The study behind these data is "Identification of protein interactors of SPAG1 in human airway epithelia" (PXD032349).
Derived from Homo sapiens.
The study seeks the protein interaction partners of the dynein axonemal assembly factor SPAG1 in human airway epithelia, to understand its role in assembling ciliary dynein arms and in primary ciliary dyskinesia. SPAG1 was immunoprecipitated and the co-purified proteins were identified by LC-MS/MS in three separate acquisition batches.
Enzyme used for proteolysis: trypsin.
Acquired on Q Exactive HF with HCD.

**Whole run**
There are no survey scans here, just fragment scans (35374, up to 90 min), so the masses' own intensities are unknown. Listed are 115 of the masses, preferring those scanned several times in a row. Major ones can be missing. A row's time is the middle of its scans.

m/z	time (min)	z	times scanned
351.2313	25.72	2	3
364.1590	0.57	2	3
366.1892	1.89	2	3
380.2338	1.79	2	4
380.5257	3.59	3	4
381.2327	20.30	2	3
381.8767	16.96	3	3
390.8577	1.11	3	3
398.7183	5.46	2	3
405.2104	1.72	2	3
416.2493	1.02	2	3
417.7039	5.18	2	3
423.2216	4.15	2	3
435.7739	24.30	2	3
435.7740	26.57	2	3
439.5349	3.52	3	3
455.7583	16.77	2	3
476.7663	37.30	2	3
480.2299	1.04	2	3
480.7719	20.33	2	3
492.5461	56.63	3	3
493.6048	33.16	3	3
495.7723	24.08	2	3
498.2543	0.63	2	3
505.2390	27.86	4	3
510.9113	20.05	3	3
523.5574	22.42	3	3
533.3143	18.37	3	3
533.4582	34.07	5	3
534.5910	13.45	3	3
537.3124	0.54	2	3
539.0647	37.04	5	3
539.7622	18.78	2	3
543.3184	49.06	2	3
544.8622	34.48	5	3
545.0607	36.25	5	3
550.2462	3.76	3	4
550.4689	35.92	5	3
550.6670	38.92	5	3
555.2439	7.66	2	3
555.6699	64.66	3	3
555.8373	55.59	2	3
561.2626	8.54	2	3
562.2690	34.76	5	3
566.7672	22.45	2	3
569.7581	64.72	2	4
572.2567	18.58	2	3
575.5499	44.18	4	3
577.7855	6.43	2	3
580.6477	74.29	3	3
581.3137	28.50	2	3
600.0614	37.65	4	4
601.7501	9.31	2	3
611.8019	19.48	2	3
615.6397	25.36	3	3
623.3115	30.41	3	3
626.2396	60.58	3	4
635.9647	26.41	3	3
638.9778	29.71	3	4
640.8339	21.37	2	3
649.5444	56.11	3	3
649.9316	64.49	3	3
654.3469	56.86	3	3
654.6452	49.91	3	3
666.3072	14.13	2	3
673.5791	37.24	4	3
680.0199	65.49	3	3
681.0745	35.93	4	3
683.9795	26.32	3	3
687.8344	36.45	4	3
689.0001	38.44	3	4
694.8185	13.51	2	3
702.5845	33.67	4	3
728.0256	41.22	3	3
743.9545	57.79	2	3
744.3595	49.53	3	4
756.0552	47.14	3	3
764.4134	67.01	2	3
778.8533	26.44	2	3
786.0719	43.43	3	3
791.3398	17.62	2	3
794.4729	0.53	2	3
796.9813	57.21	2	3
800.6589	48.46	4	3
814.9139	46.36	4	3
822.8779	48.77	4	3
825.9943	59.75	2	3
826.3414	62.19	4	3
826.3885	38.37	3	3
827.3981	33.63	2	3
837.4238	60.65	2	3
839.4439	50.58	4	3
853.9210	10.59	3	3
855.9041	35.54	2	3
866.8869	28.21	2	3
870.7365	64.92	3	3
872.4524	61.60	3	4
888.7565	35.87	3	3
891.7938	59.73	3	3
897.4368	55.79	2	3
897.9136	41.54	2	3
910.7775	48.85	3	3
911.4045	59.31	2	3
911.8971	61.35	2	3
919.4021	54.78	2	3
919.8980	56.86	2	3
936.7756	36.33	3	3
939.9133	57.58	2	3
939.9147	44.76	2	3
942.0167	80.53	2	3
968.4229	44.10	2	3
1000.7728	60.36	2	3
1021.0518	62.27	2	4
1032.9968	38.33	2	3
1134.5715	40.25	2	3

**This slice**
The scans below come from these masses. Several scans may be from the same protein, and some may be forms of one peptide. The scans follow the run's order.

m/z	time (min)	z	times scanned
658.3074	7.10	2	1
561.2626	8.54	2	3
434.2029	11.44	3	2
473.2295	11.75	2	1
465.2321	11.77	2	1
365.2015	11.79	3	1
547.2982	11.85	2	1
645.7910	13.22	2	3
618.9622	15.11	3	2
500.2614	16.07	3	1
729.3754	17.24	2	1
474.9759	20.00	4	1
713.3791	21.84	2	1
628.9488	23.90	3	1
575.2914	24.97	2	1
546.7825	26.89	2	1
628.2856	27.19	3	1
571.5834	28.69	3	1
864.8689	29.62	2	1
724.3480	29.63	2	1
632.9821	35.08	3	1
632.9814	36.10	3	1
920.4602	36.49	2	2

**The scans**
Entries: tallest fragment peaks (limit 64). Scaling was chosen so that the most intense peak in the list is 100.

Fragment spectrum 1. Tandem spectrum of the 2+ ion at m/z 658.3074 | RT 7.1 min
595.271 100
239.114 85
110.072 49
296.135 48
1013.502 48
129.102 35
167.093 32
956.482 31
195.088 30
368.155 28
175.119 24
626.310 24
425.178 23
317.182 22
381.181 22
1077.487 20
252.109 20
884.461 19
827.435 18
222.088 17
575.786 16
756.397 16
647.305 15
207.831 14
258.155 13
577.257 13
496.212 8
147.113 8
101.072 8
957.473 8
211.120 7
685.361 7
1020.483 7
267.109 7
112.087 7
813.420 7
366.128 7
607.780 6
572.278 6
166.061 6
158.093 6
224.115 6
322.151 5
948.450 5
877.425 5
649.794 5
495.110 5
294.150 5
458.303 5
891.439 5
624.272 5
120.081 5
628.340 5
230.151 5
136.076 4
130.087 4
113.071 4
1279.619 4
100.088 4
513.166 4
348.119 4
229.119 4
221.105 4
Peak assignments:
101.072 Q immonium
110.072 H immonium
112.087 R-NH3 immonium
158.093 y1-NH3
175.119 y1
211.120 a2
221.105 b2-H2O
239.114 b2
258.155 y2-CH4SO
322.151 y2
425.178 b3
496.212 b4
575.786 y9-CH4SO++
607.780 y9++
624.272 b5
626.310 parent-CH4SO++
628.340 y5-CH4SO
649.794 parent-NH3++
756.397 y6-CH4SO
827.435 y7-CH4SO
891.439 y7
1013.502 y8-CH4SO
1077.487 y8
Assignment: THE[+57.0215]AQIQEM[+15.9949]R 65%
Source protein: Myosin-9 (MYH9, P35579), if the peptide is right

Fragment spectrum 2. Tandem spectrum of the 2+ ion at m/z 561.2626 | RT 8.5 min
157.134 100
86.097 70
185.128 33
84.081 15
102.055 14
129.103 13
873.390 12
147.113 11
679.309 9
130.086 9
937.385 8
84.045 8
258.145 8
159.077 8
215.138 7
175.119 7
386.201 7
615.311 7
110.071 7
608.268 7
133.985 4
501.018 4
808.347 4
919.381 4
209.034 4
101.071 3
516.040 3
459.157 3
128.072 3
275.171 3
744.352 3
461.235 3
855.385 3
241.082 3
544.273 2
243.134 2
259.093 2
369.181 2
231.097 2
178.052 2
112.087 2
Peak assignments:
84.045 E-H2O immonium
84.081 K-NH3 immonium
86.097 L/I immonium
101.071 Q immonium
102.055 E immonium
129.103 y1-H2O
130.086 y1-NH3
147.113 y1
157.134 a2
185.128 b2
215.138 int(LE-CO)
231.097 int(EE-CO)
241.082 int(EE-H2O)
243.134 int(LE)
258.145 y2-NH3
259.093 int(EE)
275.171 y2
461.235 y3
544.273 y4-CH4SO
608.268 y4
615.311 y5-CH4SO
679.309 y5
744.352 y6-CH4SO
808.347 y6
873.390 y7-CH4SO
919.381 y7-H2O
937.385 y7
Assignment: ALEEAM[+15.9949]E[+57.0215]QK 75%
Source protein: Myosin-9 (MYH9, P35579), if the peptide is right

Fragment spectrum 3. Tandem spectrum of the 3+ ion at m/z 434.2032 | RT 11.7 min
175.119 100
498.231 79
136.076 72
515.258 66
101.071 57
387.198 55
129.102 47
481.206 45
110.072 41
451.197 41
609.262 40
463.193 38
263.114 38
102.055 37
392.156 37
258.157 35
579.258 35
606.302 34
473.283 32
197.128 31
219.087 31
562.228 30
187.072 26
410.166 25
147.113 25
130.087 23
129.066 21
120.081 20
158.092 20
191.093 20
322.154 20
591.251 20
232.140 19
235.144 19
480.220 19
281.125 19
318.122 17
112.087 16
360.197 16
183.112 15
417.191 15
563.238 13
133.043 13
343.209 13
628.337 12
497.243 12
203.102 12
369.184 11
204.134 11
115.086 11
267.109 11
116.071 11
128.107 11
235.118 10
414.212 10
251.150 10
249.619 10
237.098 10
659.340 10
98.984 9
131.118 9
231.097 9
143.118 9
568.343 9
Peak assignments:
101.071 Q immonium
102.055 E immonium
110.072 H immonium
112.087 R-NH3 immonium
116.071 a1
158.092 y1-NH3
175.119 y1
258.157 y2-CH4SO
263.114 b2-H2O
281.125 b2
322.154 y2
387.198 y3-CH4SO
392.156 b3-H2O
410.166 b3
417.191 b7-NH3++
451.197 y3
463.193 b4-H2O
481.206 b4
515.258 y4-CH4SO
562.228 y4-NH3
579.258 y4
591.251 b5-H2O
609.262 b5
628.337 y5-CH4SO
Assignment: [+42.0106]-THEAQIQEM[+15.9949]R 90%
Source protein: Myosin-9 (MYH9, P35579)

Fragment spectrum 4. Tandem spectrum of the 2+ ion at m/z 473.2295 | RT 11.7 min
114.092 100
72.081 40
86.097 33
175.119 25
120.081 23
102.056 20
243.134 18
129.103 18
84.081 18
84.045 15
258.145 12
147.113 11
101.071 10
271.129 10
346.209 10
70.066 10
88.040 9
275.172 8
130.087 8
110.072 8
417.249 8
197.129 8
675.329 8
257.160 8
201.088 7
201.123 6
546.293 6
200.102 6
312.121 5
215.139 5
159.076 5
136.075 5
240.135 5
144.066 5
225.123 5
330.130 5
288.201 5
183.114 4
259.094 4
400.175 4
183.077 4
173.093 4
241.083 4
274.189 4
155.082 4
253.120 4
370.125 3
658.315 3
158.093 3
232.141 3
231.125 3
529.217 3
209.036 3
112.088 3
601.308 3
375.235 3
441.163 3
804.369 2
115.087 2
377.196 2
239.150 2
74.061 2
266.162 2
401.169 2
Peak assignments:
72.081 V immonium
84.045 E-H2O immonium
84.081 K-NH3 immonium
101.071 Q immonium
102.056 E immonium
114.092 a1
129.103 y1-H2O
130.087 y1-NH3
147.113 y1
173.093 int(EA-CO)
183.077 int(EA-H2O)
200.102 int(AQ)
201.088 int(EA)
241.083 int(EE-H2O)
243.134 a2
253.120 b2-H2O
257.160 y2-H2O
258.145 y2-NH3
259.094 int(EE)
271.129 b2
275.172 y2
312.121 int(EEA-H2O)
330.130 int(EEA)
346.209 y3
400.175 b3
401.169 int(EEAA)
417.249 y4
529.217 b4
546.293 y5
658.315 y6-NH3
675.329 y6
804.369 y7
Assignment: [+42.0106]-VEEEAAQK 90%
Source protein: Myosin-9 (MYH9, P35579)

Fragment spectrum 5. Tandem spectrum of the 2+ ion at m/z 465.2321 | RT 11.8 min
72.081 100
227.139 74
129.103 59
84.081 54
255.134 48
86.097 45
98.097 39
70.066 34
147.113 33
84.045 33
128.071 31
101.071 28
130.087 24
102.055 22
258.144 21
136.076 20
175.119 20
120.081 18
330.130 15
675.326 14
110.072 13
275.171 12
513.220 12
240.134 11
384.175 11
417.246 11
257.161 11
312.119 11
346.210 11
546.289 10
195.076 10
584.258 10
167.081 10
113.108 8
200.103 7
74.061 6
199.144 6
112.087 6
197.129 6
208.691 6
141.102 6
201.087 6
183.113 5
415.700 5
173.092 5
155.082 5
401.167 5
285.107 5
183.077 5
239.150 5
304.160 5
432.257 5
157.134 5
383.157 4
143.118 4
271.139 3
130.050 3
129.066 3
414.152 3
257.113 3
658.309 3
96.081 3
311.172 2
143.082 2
Compared with scan 4, the neutral mass is about 15.99 Da lighter. Recurring here: scan 4's y1, y2, y3, y4, y5 and y6. Moved by the same mass: scan 4's b2 to 255.134, b3 to 384.175, b4 to 513.220.
Peak assignments:
72.081 V immonium
84.045 E-H2O immonium
84.081 K-NH3 immonium
98.097 a1
101.071 Q immonium
102.055 E immonium
129.103 y1-H2O
130.087 y1-NH3
143.082 int(AA)
147.113 y1
173.092 int(EA-CO)
183.077 int(EA-H2O)
200.103 int(AQ)
201.087 int(EA)
227.139 a2
255.134 b2
257.161 y2-H2O
258.144 y2-NH3
271.139 int(AAQ)
275.171 y2
312.119 int(EEA-H2O)
330.130 int(EEA)
346.210 y3
384.175 b3
401.167 int(EEAA)
417.246 y4
513.220 b4
546.289 y5
584.258 b5
658.309 y6-NH3
675.326 y6
Assignment: [+26.0157]-VEEEAAQK 90%
Source protein: Myosin-9 (MYH9, P35579)

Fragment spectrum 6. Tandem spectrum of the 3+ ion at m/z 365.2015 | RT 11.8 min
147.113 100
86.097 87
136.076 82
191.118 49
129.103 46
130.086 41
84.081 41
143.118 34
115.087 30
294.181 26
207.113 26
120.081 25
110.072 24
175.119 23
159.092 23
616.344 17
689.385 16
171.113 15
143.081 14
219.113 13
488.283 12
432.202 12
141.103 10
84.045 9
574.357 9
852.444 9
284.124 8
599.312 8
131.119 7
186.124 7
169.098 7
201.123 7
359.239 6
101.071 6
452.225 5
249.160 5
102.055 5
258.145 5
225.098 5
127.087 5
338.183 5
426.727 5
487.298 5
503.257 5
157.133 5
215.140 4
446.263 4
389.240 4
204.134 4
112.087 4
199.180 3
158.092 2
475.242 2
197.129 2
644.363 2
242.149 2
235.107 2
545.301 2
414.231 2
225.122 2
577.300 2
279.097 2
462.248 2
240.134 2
Peak assignments:
84.045 E-H2O immonium
84.081 K-NH3 immonium
86.097 L/I immonium
102.055 E immonium
115.087 int(AA-CO)
129.103 y1-H2O
130.086 y1-NH3
136.076 Y immonium
143.081 int(AA)
143.118 a2
147.113 y1
171.113 b2
207.113 int(AY-CO)
235.107 int(AY)
242.149 b3
258.145 y2-H2O
279.097 int(YD)
389.240 y3
426.727 y6++
462.248 y7++
574.357 y4
577.300 int(YDK[+57.0215]L)
689.385 y5
852.444 y6
Assignment: VAAYDK[+57.0215]LEK 70%
Source protein: Myosin-9 (MYH9, P35579), if the peptide is right

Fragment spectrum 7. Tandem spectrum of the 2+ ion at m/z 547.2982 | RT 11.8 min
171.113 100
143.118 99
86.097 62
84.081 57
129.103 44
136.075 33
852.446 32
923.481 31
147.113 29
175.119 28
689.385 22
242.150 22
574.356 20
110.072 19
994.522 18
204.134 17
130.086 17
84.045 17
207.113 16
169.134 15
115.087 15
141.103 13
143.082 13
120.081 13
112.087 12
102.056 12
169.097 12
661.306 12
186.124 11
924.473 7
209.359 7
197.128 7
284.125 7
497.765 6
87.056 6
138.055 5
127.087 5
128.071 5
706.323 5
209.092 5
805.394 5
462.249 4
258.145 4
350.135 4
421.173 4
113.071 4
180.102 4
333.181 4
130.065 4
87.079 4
Peak assignments:
84.045 E-H2O immonium
84.081 K-NH3 immonium
86.097 L/I immonium
102.056 E immonium
115.087 int(AA-CO)
129.103 y1-H2O
130.086 y1-NH3
136.075 Y immonium
143.082 int(AA)
143.118 a2
147.113 y1
171.113 b2
242.150 b3
258.145 y2-H2O
350.135 int(AYD)
421.173 int(AAYD)
462.249 y7++
497.765 y8++
574.356 y4
689.385 y5
852.446 y6
923.481 y7
994.522 y8
Assignment: VAAYDK[+57.0215]LEK 70%
Source protein: Myosin-9 (MYH9, P35579), if the peptide is right

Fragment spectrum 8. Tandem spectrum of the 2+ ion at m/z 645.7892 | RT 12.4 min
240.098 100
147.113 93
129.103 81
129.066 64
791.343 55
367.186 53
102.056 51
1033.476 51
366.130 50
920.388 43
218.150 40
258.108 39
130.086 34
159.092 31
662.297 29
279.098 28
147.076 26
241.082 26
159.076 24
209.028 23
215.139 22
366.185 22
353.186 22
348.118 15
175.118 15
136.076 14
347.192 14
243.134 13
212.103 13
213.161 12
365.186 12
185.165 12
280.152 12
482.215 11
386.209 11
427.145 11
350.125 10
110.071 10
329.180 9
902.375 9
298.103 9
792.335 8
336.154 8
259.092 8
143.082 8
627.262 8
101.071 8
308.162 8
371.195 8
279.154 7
Peak assignments:
101.071 Q immonium
102.056 a1
129.103 y1-H2O
130.086 y1-NH3
147.113 y1
215.139 int(LE-CO)
218.150 y2
240.098 b2-H2O
241.082 b2-NH3
243.134 int(LE)
258.108 b2
259.092 int(EE)
329.180 y3-H2O
347.192 y3
353.186 b3-H2O
371.195 b3
662.297 y5
791.343 y6
902.375 y7-H2O
920.388 y7
1033.476 y8
Assignment: EQLEEE[+57.0215]EEAK 35% / EQLEEEE[+57.0215]EAK 35%
Source protein: Myosin-9 (MYH9, P35579), if the peptide is right

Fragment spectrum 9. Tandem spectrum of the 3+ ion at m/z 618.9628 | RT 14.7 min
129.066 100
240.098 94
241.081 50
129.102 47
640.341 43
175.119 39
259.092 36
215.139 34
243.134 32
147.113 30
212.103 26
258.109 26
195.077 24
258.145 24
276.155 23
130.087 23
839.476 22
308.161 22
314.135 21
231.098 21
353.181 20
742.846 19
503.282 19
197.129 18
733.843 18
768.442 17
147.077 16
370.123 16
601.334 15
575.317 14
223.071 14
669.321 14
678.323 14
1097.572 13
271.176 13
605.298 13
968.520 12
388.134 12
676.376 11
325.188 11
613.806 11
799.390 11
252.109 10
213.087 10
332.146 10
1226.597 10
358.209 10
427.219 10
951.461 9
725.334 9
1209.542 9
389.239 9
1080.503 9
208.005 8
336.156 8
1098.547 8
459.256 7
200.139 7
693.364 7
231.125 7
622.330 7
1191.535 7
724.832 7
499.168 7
Peak assignments:
129.102 y1-H2O
130.087 y1-NH3
147.113 y1
200.139 int(AK)
215.139 int(LE-CO)
231.098 int(EE-CO)
240.098 b2-H2O
241.081 b2-NH3
243.134 int(LE)
252.109 int(HN)
258.109 b2
258.145 y2-H2O
259.092 int(EE)
276.155 y2
353.181 b3-H2O
370.123 int(EEE-H2O)
388.134 int(EEE)
389.239 y3
503.282 y4
605.298 y10-NH3++
613.806 y10++
622.330 y5-H2O
640.341 y5
669.321 y11-H2O++
678.323 y11++
733.843 y12-H2O++
742.846 y12++
768.442 y6
799.390 y13++
839.476 y7
968.520 y8
1097.572 y9
1226.597 y10
Assignment: EQLEEEEEAKHNLEK 99%
Source protein: Myosin-9 (MYH9, P35579)

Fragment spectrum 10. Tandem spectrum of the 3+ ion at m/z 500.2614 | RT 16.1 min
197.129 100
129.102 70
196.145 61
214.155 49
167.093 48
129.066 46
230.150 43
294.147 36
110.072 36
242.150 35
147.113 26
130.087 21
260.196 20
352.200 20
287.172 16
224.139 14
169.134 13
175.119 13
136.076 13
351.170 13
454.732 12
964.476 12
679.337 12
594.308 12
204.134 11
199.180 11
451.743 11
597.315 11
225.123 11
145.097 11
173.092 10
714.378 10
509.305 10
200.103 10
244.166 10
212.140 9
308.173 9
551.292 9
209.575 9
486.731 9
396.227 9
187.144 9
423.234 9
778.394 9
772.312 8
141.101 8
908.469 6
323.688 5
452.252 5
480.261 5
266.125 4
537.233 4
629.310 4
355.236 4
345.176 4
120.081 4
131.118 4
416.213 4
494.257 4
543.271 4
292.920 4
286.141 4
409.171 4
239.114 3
Peak assignments:
110.072 H immonium
129.102 y1-H2O
130.087 y1-NH3
147.113 y1
214.155 a2
224.139 b2-H2O
225.123 b2-NH3
230.150 y2-CH4SO
242.150 b2
294.147 y2
323.688 b6-H2O++
396.227 b4-H2O
423.234 b8-H2O++
454.732 y8-CH4SO++
486.731 y8++
494.257 parent-H2O+++
509.305 b5-H2O
537.233 y4
543.271 y9++
594.308 b11-H2O++
597.315 y11-CH4SO++
629.310 y11++
Assignment: QIATLHAQVAD[+57.0215]M[+15.9949]K 35% / QIATLH[+57.0215]AQVADM[+15.9949]K 25%
Source protein: Myosin-9 (MYH9, P35579), if the peptide is right

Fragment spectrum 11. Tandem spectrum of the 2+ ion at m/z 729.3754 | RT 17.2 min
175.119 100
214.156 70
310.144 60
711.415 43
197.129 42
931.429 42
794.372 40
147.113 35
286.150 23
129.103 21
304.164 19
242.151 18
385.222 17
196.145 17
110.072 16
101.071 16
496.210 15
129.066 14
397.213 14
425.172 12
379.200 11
Peak assignments:
101.071 a1
110.072 H immonium
129.103 y1-H2O
147.113 y1
214.156 a2
242.151 b2
310.144 y2
397.213 b4-NH3
425.172 y3
496.210 y4
794.372 y7
931.429 y8
Assignment: QIATLHAQVADM[+31.9898]K 90%
Source protein: Myosin-9 (MYH9, P35579)

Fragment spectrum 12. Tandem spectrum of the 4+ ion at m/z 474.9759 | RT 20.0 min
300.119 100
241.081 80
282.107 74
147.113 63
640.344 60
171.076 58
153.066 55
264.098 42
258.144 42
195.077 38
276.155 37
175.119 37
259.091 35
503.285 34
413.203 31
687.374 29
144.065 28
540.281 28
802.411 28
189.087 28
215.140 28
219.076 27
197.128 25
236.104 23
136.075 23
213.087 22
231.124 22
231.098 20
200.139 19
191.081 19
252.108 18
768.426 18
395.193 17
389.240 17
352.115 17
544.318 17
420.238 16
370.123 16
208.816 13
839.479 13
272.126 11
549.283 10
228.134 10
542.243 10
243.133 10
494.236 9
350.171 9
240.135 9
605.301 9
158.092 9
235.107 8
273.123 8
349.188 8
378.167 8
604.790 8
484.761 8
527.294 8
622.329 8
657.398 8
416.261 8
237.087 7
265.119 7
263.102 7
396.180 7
Against scan 9, this peptide measures about 42.01 Da heavier. The peaks in common include that scan's y1, y2, y3, y4, y5 and y7. Moved by the same mass: scan 9's b2 to 300.119.
Peak assignments:
144.065 a1
147.113 y1
200.139 int(AK)
215.140 int(LE-CO)
228.134 int(NL)
231.098 int(EE-CO)
241.081 int(EE-H2O)
243.133 int(LE)
252.108 int(HN)
258.144 y2-H2O
259.091 int(EE)
272.126 a2
276.155 y2
282.107 b2-H2O
300.119 b2
389.240 y3
395.193 b3-H2O
396.180 b3-NH3
413.203 b3
420.238 y7++
484.761 y8++
494.236 int(HNLE)
503.285 y4
540.281 y9-H2O++
542.243 b4
549.283 y9++
622.329 y5-H2O
640.344 y5
839.479 y7
Assignment: [+42.0106]-EQLEEEEEAKHNLEK 80%
Source protein: Myosin-9 (MYH9, P35579), if the peptide is right

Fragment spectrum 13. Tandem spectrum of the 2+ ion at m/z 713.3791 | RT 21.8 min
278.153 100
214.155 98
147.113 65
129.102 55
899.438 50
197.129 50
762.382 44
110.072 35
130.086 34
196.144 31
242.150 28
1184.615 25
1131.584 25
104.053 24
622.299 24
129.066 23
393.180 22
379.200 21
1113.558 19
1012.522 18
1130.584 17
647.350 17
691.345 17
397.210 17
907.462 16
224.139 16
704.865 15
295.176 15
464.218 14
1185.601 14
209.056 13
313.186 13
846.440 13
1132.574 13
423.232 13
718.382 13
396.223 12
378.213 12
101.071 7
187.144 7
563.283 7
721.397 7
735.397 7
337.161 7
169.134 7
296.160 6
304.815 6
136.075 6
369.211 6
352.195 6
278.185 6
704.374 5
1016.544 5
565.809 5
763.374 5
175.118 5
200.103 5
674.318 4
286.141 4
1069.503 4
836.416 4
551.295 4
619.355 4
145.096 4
Relative to scan 11, the neutral mass is about 31.99 Da lighter. Recurring here: scan 11's b2 and y1. Moved by the same mass: that scan's y2 to 278.153, y3 to 393.180, y4 to 464.218, y7 to 762.382, y8 to 899.438.
Peak assignments:
101.071 a1
104.053 M immonium
110.072 H immonium
129.102 y1-H2O
130.086 y1-NH3
147.113 y1
200.103 int(AQ)
214.155 a2
224.139 b2-H2O
242.150 b2
278.153 y2
286.141 int(VAD)
295.176 b3-H2O
296.160 b3-NH3
313.186 b3
337.161 int(HAQ)
352.195 int(TLH)
393.180 y3
396.223 b4-H2O
397.210 b4-NH3
423.232 b8-H2O++
464.218 y4
563.283 y5
647.350 b6-NH3
674.318 y6-NH3
691.345 y6
704.374 parent-H2O++
704.865 parent-NH3++
718.382 b7-NH3
762.382 y7
846.440 b8-NH3
899.438 y8
1012.522 y9
1016.544 b10-NH3
1113.558 y10
1130.584 b11-H2O
1131.584 b11-NH3
1184.615 y11
Assignment: QIATLHAQVADMK 99%
Source protein: Myosin-9 (MYH9, P35579)

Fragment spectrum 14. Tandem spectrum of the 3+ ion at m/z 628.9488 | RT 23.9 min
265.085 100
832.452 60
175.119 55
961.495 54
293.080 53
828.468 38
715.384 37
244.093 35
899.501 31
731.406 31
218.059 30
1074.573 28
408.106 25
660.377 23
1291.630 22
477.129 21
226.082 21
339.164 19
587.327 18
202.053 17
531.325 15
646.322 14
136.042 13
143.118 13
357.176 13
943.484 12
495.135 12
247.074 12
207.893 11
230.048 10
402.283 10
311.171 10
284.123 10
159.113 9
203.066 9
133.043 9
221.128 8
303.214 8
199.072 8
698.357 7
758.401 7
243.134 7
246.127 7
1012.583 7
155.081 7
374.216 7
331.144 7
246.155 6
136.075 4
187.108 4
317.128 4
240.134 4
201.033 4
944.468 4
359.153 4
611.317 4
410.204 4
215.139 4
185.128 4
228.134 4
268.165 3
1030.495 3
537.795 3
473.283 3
Peak assignments:
133.043 C(cam) immonium
136.042 a1
159.113 int(SV-CO)
175.119 y1
187.108 int(SV)
203.066 int(DS)
215.139 int(LE-CO)
218.059 int(GC[+57.0215])
243.134 int(LE)
265.085 a2
293.080 b2
303.214 y2
317.128 int(VGC[+57.0215])
331.144 int(GC[+57.0215]L)
402.283 y3
408.106 b3
477.129 b4-H2O
495.135 b4
531.325 y4
537.795 y9++
646.322 y11++
660.377 y5
731.406 y6
832.452 y7
943.484 y8-H2O
944.468 y8-NH3
961.495 y8
1074.573 y9
1291.630 y11
Assignment: M[+31.9898]EDSVGC[+57.0215]LETAEEVKR 85%
Source protein: Myosin-9 (MYH9, P35579)

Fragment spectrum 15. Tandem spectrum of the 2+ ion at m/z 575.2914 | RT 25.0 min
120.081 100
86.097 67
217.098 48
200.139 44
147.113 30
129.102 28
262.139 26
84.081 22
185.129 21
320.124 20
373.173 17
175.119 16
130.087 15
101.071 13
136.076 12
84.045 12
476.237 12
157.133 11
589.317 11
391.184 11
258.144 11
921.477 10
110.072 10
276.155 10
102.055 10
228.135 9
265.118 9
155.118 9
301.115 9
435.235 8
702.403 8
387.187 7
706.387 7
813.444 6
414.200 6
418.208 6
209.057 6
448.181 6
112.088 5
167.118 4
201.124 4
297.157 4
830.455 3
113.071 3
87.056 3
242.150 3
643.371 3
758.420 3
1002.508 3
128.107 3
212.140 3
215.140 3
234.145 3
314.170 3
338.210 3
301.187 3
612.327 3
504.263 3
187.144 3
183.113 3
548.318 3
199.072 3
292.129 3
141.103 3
Peak assignments:
84.045 E-H2O immonium
84.081 K-NH3 immonium
86.097 L/I immonium
101.071 Q immonium
102.055 E immonium
120.081 F immonium
129.102 y1-H2O
130.087 y1-NH3
147.113 y1
157.133 int(LA-CO)
185.129 int(LA)
242.150 int(QL)
258.144 y2-H2O
276.155 y2
292.129 a2
301.115 int(D[+57.0215]Q)
314.170 int(LAE)
320.124 b2
387.187 y3-H2O
414.200 int(D[+57.0215]QL)
448.181 b3
476.237 y4
589.317 y5
702.403 y6
830.455 y7
1002.508 y8
Assignment: FD[+57.0215]QLLAEEK 65% / [+57.0215]-FDQLLAEEK 25%
Source protein: Myosin-9 (MYH9, P35579) (or a close relative)

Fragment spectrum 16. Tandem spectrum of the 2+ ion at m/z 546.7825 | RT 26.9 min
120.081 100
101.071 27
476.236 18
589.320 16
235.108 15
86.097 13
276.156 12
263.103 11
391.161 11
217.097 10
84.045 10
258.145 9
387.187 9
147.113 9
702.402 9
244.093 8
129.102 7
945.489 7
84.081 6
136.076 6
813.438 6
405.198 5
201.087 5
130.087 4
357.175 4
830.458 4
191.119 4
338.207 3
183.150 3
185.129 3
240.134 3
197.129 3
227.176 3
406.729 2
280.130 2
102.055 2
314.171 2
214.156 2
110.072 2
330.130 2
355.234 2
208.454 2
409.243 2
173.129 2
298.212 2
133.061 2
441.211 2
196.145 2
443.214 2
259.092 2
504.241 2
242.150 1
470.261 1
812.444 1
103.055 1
Peak assignments:
84.045 E-H2O immonium
84.081 K-NH3 immonium
86.097 L/I immonium
101.071 Q immonium
102.055 E immonium
120.081 F immonium
129.102 y1-H2O
130.087 y1-NH3
147.113 y1
185.129 int(LA)
201.087 int(AE)
214.156 int(QL-CO)
227.176 int(LL)
235.108 a2
242.150 int(QL)
244.093 int(DQ)
258.145 y2-H2O
259.092 int(EE)
263.103 b2
276.156 y2
298.212 int(LLA)
314.171 int(LAE)
330.130 int(AEE)
355.234 int(QLL)
357.175 int(DQL)
387.187 y3-H2O
391.161 b3
405.198 y3
406.729 y7-H2O++
443.214 int(LAEE)
470.261 int(DQLL)
476.236 y4
504.241 b4
589.320 y5
702.402 y6
812.444 y7-H2O
813.438 y7-NH3
830.458 y7
945.489 y8
Assignment: FDQLLAEEK 99%
Source protein: Myosin-9 (MYH9, P35579) (or a close relative)

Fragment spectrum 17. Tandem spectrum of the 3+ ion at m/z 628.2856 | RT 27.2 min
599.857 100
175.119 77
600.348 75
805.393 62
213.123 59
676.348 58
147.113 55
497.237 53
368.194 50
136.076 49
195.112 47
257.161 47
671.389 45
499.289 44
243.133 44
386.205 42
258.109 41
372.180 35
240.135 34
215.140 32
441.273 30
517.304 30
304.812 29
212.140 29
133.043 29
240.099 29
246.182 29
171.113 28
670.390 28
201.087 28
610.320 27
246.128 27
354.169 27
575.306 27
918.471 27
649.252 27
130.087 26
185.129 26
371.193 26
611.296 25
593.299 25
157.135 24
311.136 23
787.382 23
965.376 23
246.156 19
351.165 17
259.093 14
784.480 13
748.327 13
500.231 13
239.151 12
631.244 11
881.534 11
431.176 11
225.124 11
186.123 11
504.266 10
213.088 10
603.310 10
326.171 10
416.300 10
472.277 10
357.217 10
Peak assignments:
130.087 y1-NH3
133.043 C(cam) immonium
147.113 y1
171.113 b1
246.182 y2
357.217 y3-H2O
431.176 int(EDSV)
504.266 y4
575.306 y5
631.244 b5-H2O
649.252 b5
676.348 y6
748.327 b6
787.382 y7-H2O
805.393 y7
918.471 y8
965.376 b8
Assignment: [+42.0106]-KM[+15.9949]EDSVGC[+57.0215]LETAEEVK 90%
Source protein: Myosin-9 (MYH9, P35579)

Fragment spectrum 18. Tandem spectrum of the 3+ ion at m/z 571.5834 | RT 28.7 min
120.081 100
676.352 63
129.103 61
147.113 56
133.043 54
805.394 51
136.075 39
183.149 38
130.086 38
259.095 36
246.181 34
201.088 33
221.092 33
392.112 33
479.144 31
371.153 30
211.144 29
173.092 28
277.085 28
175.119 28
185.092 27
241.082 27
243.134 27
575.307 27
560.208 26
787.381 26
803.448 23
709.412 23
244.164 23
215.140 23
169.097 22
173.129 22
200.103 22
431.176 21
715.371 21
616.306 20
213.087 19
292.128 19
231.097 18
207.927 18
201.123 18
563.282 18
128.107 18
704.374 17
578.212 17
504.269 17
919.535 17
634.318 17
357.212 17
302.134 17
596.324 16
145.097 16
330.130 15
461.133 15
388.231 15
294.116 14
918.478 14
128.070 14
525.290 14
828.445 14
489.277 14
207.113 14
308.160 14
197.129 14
Against scan 17, this peptide measures about 170.11 Da lighter. The peaks in common include that scan's y1, y2, y4, y5, y6, y7 and y8. Shifted by that mass: scan 17's b5 to 479.144 (b4 here), b6 to 578.212 (b5 here).
Peak assignments:
129.103 y1-H2O
130.086 y1-NH3
133.043 C(cam) immonium
147.113 y1
213.087 b2-CH4SO
246.181 y2
277.085 b2
302.134 int(DSV)
330.130 int(AEE)
357.212 y3-H2O
392.112 b3
431.176 int(EDSV)
461.133 b4-H2O
479.144 b4
504.269 y4
560.208 b5-H2O
575.307 y5
578.212 b5
676.352 y6
787.381 y7-H2O
805.394 y7
918.478 y8
Assignment: M[+15.9949]EDSVGC[+57.0215]LETAEEVK 99%
Source protein: Myosin-9 (MYH9, P35579)

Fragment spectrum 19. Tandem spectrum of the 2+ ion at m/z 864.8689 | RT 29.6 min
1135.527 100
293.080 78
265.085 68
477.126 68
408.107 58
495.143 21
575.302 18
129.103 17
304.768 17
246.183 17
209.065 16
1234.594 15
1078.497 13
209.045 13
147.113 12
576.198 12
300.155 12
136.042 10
Compared with scan 14, this peptide measures about 156.10 Da lighter. Recurring here: that scan's b2, b3 and b4. Moved by the same mass: scan 14's y2 to 147.113 (y1 here), y3 to 246.183 (y2 here), y6 to 575.302 (y5 here), y11 to 1135.527 (y10 here).
Peak assignments:
129.103 y1-H2O
136.042 a1
147.113 y1
246.183 y2
265.085 a2
293.080 b2
408.107 b3
477.126 b4-H2O
495.143 b4
575.302 y5
576.198 b5-H2O
1078.497 y9
1135.527 y10
1234.594 y11
Assignment: M[+31.9898]EDSVGC[+57.0215]LETAEEVK 90%
Source protein: Myosin-9 (MYH9, P35579)

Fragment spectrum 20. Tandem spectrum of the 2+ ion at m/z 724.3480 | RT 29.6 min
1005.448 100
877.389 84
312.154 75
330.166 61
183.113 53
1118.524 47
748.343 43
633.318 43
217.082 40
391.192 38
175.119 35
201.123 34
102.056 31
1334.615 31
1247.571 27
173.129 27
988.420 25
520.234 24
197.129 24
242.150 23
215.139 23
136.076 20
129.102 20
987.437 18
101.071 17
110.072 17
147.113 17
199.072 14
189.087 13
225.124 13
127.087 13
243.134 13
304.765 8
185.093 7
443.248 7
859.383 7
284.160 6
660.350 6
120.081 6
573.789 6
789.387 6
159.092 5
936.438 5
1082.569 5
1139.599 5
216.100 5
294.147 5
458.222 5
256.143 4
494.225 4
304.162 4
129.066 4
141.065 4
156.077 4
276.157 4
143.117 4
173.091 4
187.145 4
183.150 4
Peak assignments:
101.071 Q immonium
102.056 E immonium
173.129 a2
175.119 y1
183.113 b2-H2O
189.087 int(SE-CO)
199.072 int(SE-H2O)
201.123 b2
215.139 int(EL-CO)
217.082 int(SE)
225.124 int(EL-H2O)
242.150 int(LQ)
243.134 int(EL)
304.162 y2
312.154 b3-H2O
330.166 b3
391.192 y3
443.248 b4
458.222 int(SELQ)
494.225 y8-H2O++
520.234 y4
633.318 y5
748.343 y6
859.383 y7-H2O
877.389 y7
987.437 y8-H2O
988.420 y8-NH3
1005.448 y8
1118.524 y9
1247.571 y10
1334.615 y11
Assignment: ISELQEDLESER 99%
Source protein: Myosin-9 (MYH9, P35579)

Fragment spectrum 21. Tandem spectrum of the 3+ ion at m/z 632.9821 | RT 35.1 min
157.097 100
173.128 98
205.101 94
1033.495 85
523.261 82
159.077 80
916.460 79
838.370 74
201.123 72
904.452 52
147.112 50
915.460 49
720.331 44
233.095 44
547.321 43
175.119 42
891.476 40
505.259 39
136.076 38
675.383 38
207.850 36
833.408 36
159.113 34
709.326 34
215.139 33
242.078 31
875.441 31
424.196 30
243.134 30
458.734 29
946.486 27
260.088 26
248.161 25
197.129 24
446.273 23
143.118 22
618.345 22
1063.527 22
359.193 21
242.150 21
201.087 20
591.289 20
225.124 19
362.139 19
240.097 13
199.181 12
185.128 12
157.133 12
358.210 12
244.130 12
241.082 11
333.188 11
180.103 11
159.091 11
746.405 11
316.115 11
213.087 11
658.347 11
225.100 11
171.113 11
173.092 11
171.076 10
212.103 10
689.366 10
Peak assignments:
147.112 y1
180.103 y3-NH3++
225.100 b2
244.130 y4-H2O++
248.161 y2
358.210 y3-H2O
359.193 y3-NH3
424.196 b4
505.259 y4
523.261 b5
618.345 y5
709.326 b6
746.405 y6
838.370 b7
875.441 y7
946.486 y8
Assignment: HSQAVE[+57.0215]ELAEQLEQTK 85%
Source protein: Myosin-9 (MYH9, P35579)

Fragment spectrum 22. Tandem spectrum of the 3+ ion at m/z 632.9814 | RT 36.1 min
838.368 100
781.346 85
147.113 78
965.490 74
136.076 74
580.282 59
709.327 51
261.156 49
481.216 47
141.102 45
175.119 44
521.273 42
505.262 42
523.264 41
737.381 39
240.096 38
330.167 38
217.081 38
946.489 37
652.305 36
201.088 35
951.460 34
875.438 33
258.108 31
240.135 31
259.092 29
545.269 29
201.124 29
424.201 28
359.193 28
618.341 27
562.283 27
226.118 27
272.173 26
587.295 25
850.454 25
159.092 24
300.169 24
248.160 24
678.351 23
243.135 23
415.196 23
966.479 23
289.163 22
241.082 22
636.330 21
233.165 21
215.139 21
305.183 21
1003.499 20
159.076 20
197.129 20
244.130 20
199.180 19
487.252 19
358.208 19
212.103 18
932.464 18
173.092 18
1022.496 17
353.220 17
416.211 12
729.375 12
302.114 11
Peak assignments:
147.113 y1
244.130 y4-H2O++
248.160 y2
358.208 y3-H2O
359.193 y3-NH3
481.216 b4
487.252 y4-H2O
505.262 y4
580.282 b5
618.341 y5
709.327 b6
729.375 y6-NH3
838.368 b7
875.438 y7
946.489 y8
951.460 b8
1022.496 b9
Assignment: H[+57.0215]SQAVEELAEQLEQTK 45% / [+57.0215]-HSQAVEELAEQLEQTK 25%
Source protein: Myosin-9 (MYH9, P35579), if the peptide is right

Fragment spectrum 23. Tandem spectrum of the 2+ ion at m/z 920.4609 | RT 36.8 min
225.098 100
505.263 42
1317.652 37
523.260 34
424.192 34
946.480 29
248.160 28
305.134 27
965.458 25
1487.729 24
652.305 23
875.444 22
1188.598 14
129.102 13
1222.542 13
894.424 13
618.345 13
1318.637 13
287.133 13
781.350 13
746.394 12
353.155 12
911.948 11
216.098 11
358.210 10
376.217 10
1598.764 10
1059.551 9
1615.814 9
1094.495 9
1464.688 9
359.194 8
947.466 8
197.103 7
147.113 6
Against scan 21, this peptide measures about 57.02 Da lighter. Shared peaks include that scan's b5, y1, y2, y4, y5, y6, y7 and y8. Moved by the same mass: that scan's b6 to 652.305, b7 to 781.350.
Peak assignments:
129.102 y1-H2O
147.113 y1
197.103 a2
216.098 int(SQ)
225.098 b2
248.160 y2
287.133 int(SQA)
353.155 b3
358.210 y3-H2O
359.194 y3-NH3
376.217 y3
424.192 b4
505.263 y4
523.260 b5
618.345 y5
652.305 b6
746.394 y6
781.350 b7
875.444 y7
894.424 b8
911.948 parent-NH3++
946.480 y8
947.466 b9-H2O
965.458 b9
1059.551 y9
1094.495 b10
1188.598 y10
1317.652 y11
1318.637 b12-NH3
1464.688 b13
1487.729 y13
1598.764 y14-NH3
1615.814 y14
Assignment: HSQAVEELAEQLEQTK 95%
Source protein: Myosin-9 (MYH9, P35579)

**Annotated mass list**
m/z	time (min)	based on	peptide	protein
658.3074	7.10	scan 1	THE[+57.0215]AQIQEM[+15.9949]R (uncertain)	MYH9, if the peptide is right
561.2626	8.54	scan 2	ALEEAM[+15.9949]E[+57.0215]QK (uncertain)	MYH9, if the peptide is right
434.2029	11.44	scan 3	[+42.0106]-THEAQIQEM[+15.9949]R	MYH9
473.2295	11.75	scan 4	[+42.0106]-VEEEAAQK	MYH9
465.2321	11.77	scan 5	[+26.0157]-VEEEAAQK	MYH9
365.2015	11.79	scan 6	VAAYDK[+57.0215]LEK (uncertain)	MYH9, if the peptide is right
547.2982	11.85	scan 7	VAAYDK[+57.0215]LEK (uncertain)	MYH9, if the peptide is right
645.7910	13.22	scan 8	EQLEEE[+57.0215]EEAK (only a guess)	MYH9, if the peptide is right
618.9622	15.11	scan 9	EQLEEEEEAKHNLEK	MYH9
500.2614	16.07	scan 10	QIATLHAQVAD[+57.0215]M[+15.9949]K (only a guess)	MYH9, if the peptide is right
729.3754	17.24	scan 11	QIATLHAQVADM[+31.9898]K	MYH9
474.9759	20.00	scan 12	[+42.0106]-EQLEEEEEAKHNLEK (uncertain)	MYH9, if the peptide is right
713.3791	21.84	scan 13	QIATLHAQVADMK	MYH9
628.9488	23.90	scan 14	M[+31.9898]EDSVGC[+57.0215]LETAEEVKR	MYH9
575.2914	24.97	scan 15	FD[+57.0215]QLLAEEK (site uncertain)	MYH9 (or a close relative)
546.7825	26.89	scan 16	FDQLLAEEK	MYH9 (or a close relative)
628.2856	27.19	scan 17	[+42.0106]-KM[+15.9949]EDSVGC[+57.0215]LETAEEVK	MYH9
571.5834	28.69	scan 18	M[+15.9949]EDSVGC[+57.0215]LETAEEVK	MYH9
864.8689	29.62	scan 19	M[+31.9898]EDSVGC[+57.0215]LETAEEVK	MYH9
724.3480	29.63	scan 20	ISELQEDLESER	MYH9
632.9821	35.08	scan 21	HSQAVE[+57.0215]ELAEQLEQTK	MYH9
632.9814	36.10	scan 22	H[+57.0215]SQAVEELAEQLEQTK (only a guess)	MYH9, if the peptide is right
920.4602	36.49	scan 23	HSQAVEELAEQLEQTK	MYH9

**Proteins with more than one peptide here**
- Scans 3, 4, 5, 9, 11, 13, 14, 15, 16, 17, 18, 19, 20, 21 and 23: 10 peptides of Myosin-9 (MYH9, P35579). These scans cover residues 1092-1099, 1113-1124, 1182-1191, 1194-1209, 1343-1370, 1372-1388 and 1446-1454 of its 1960 residues. 1 of the peptides could also come from a close relative. Scans 1, 2, 6, 7, 8, 10, 12 and 22 may belong here too.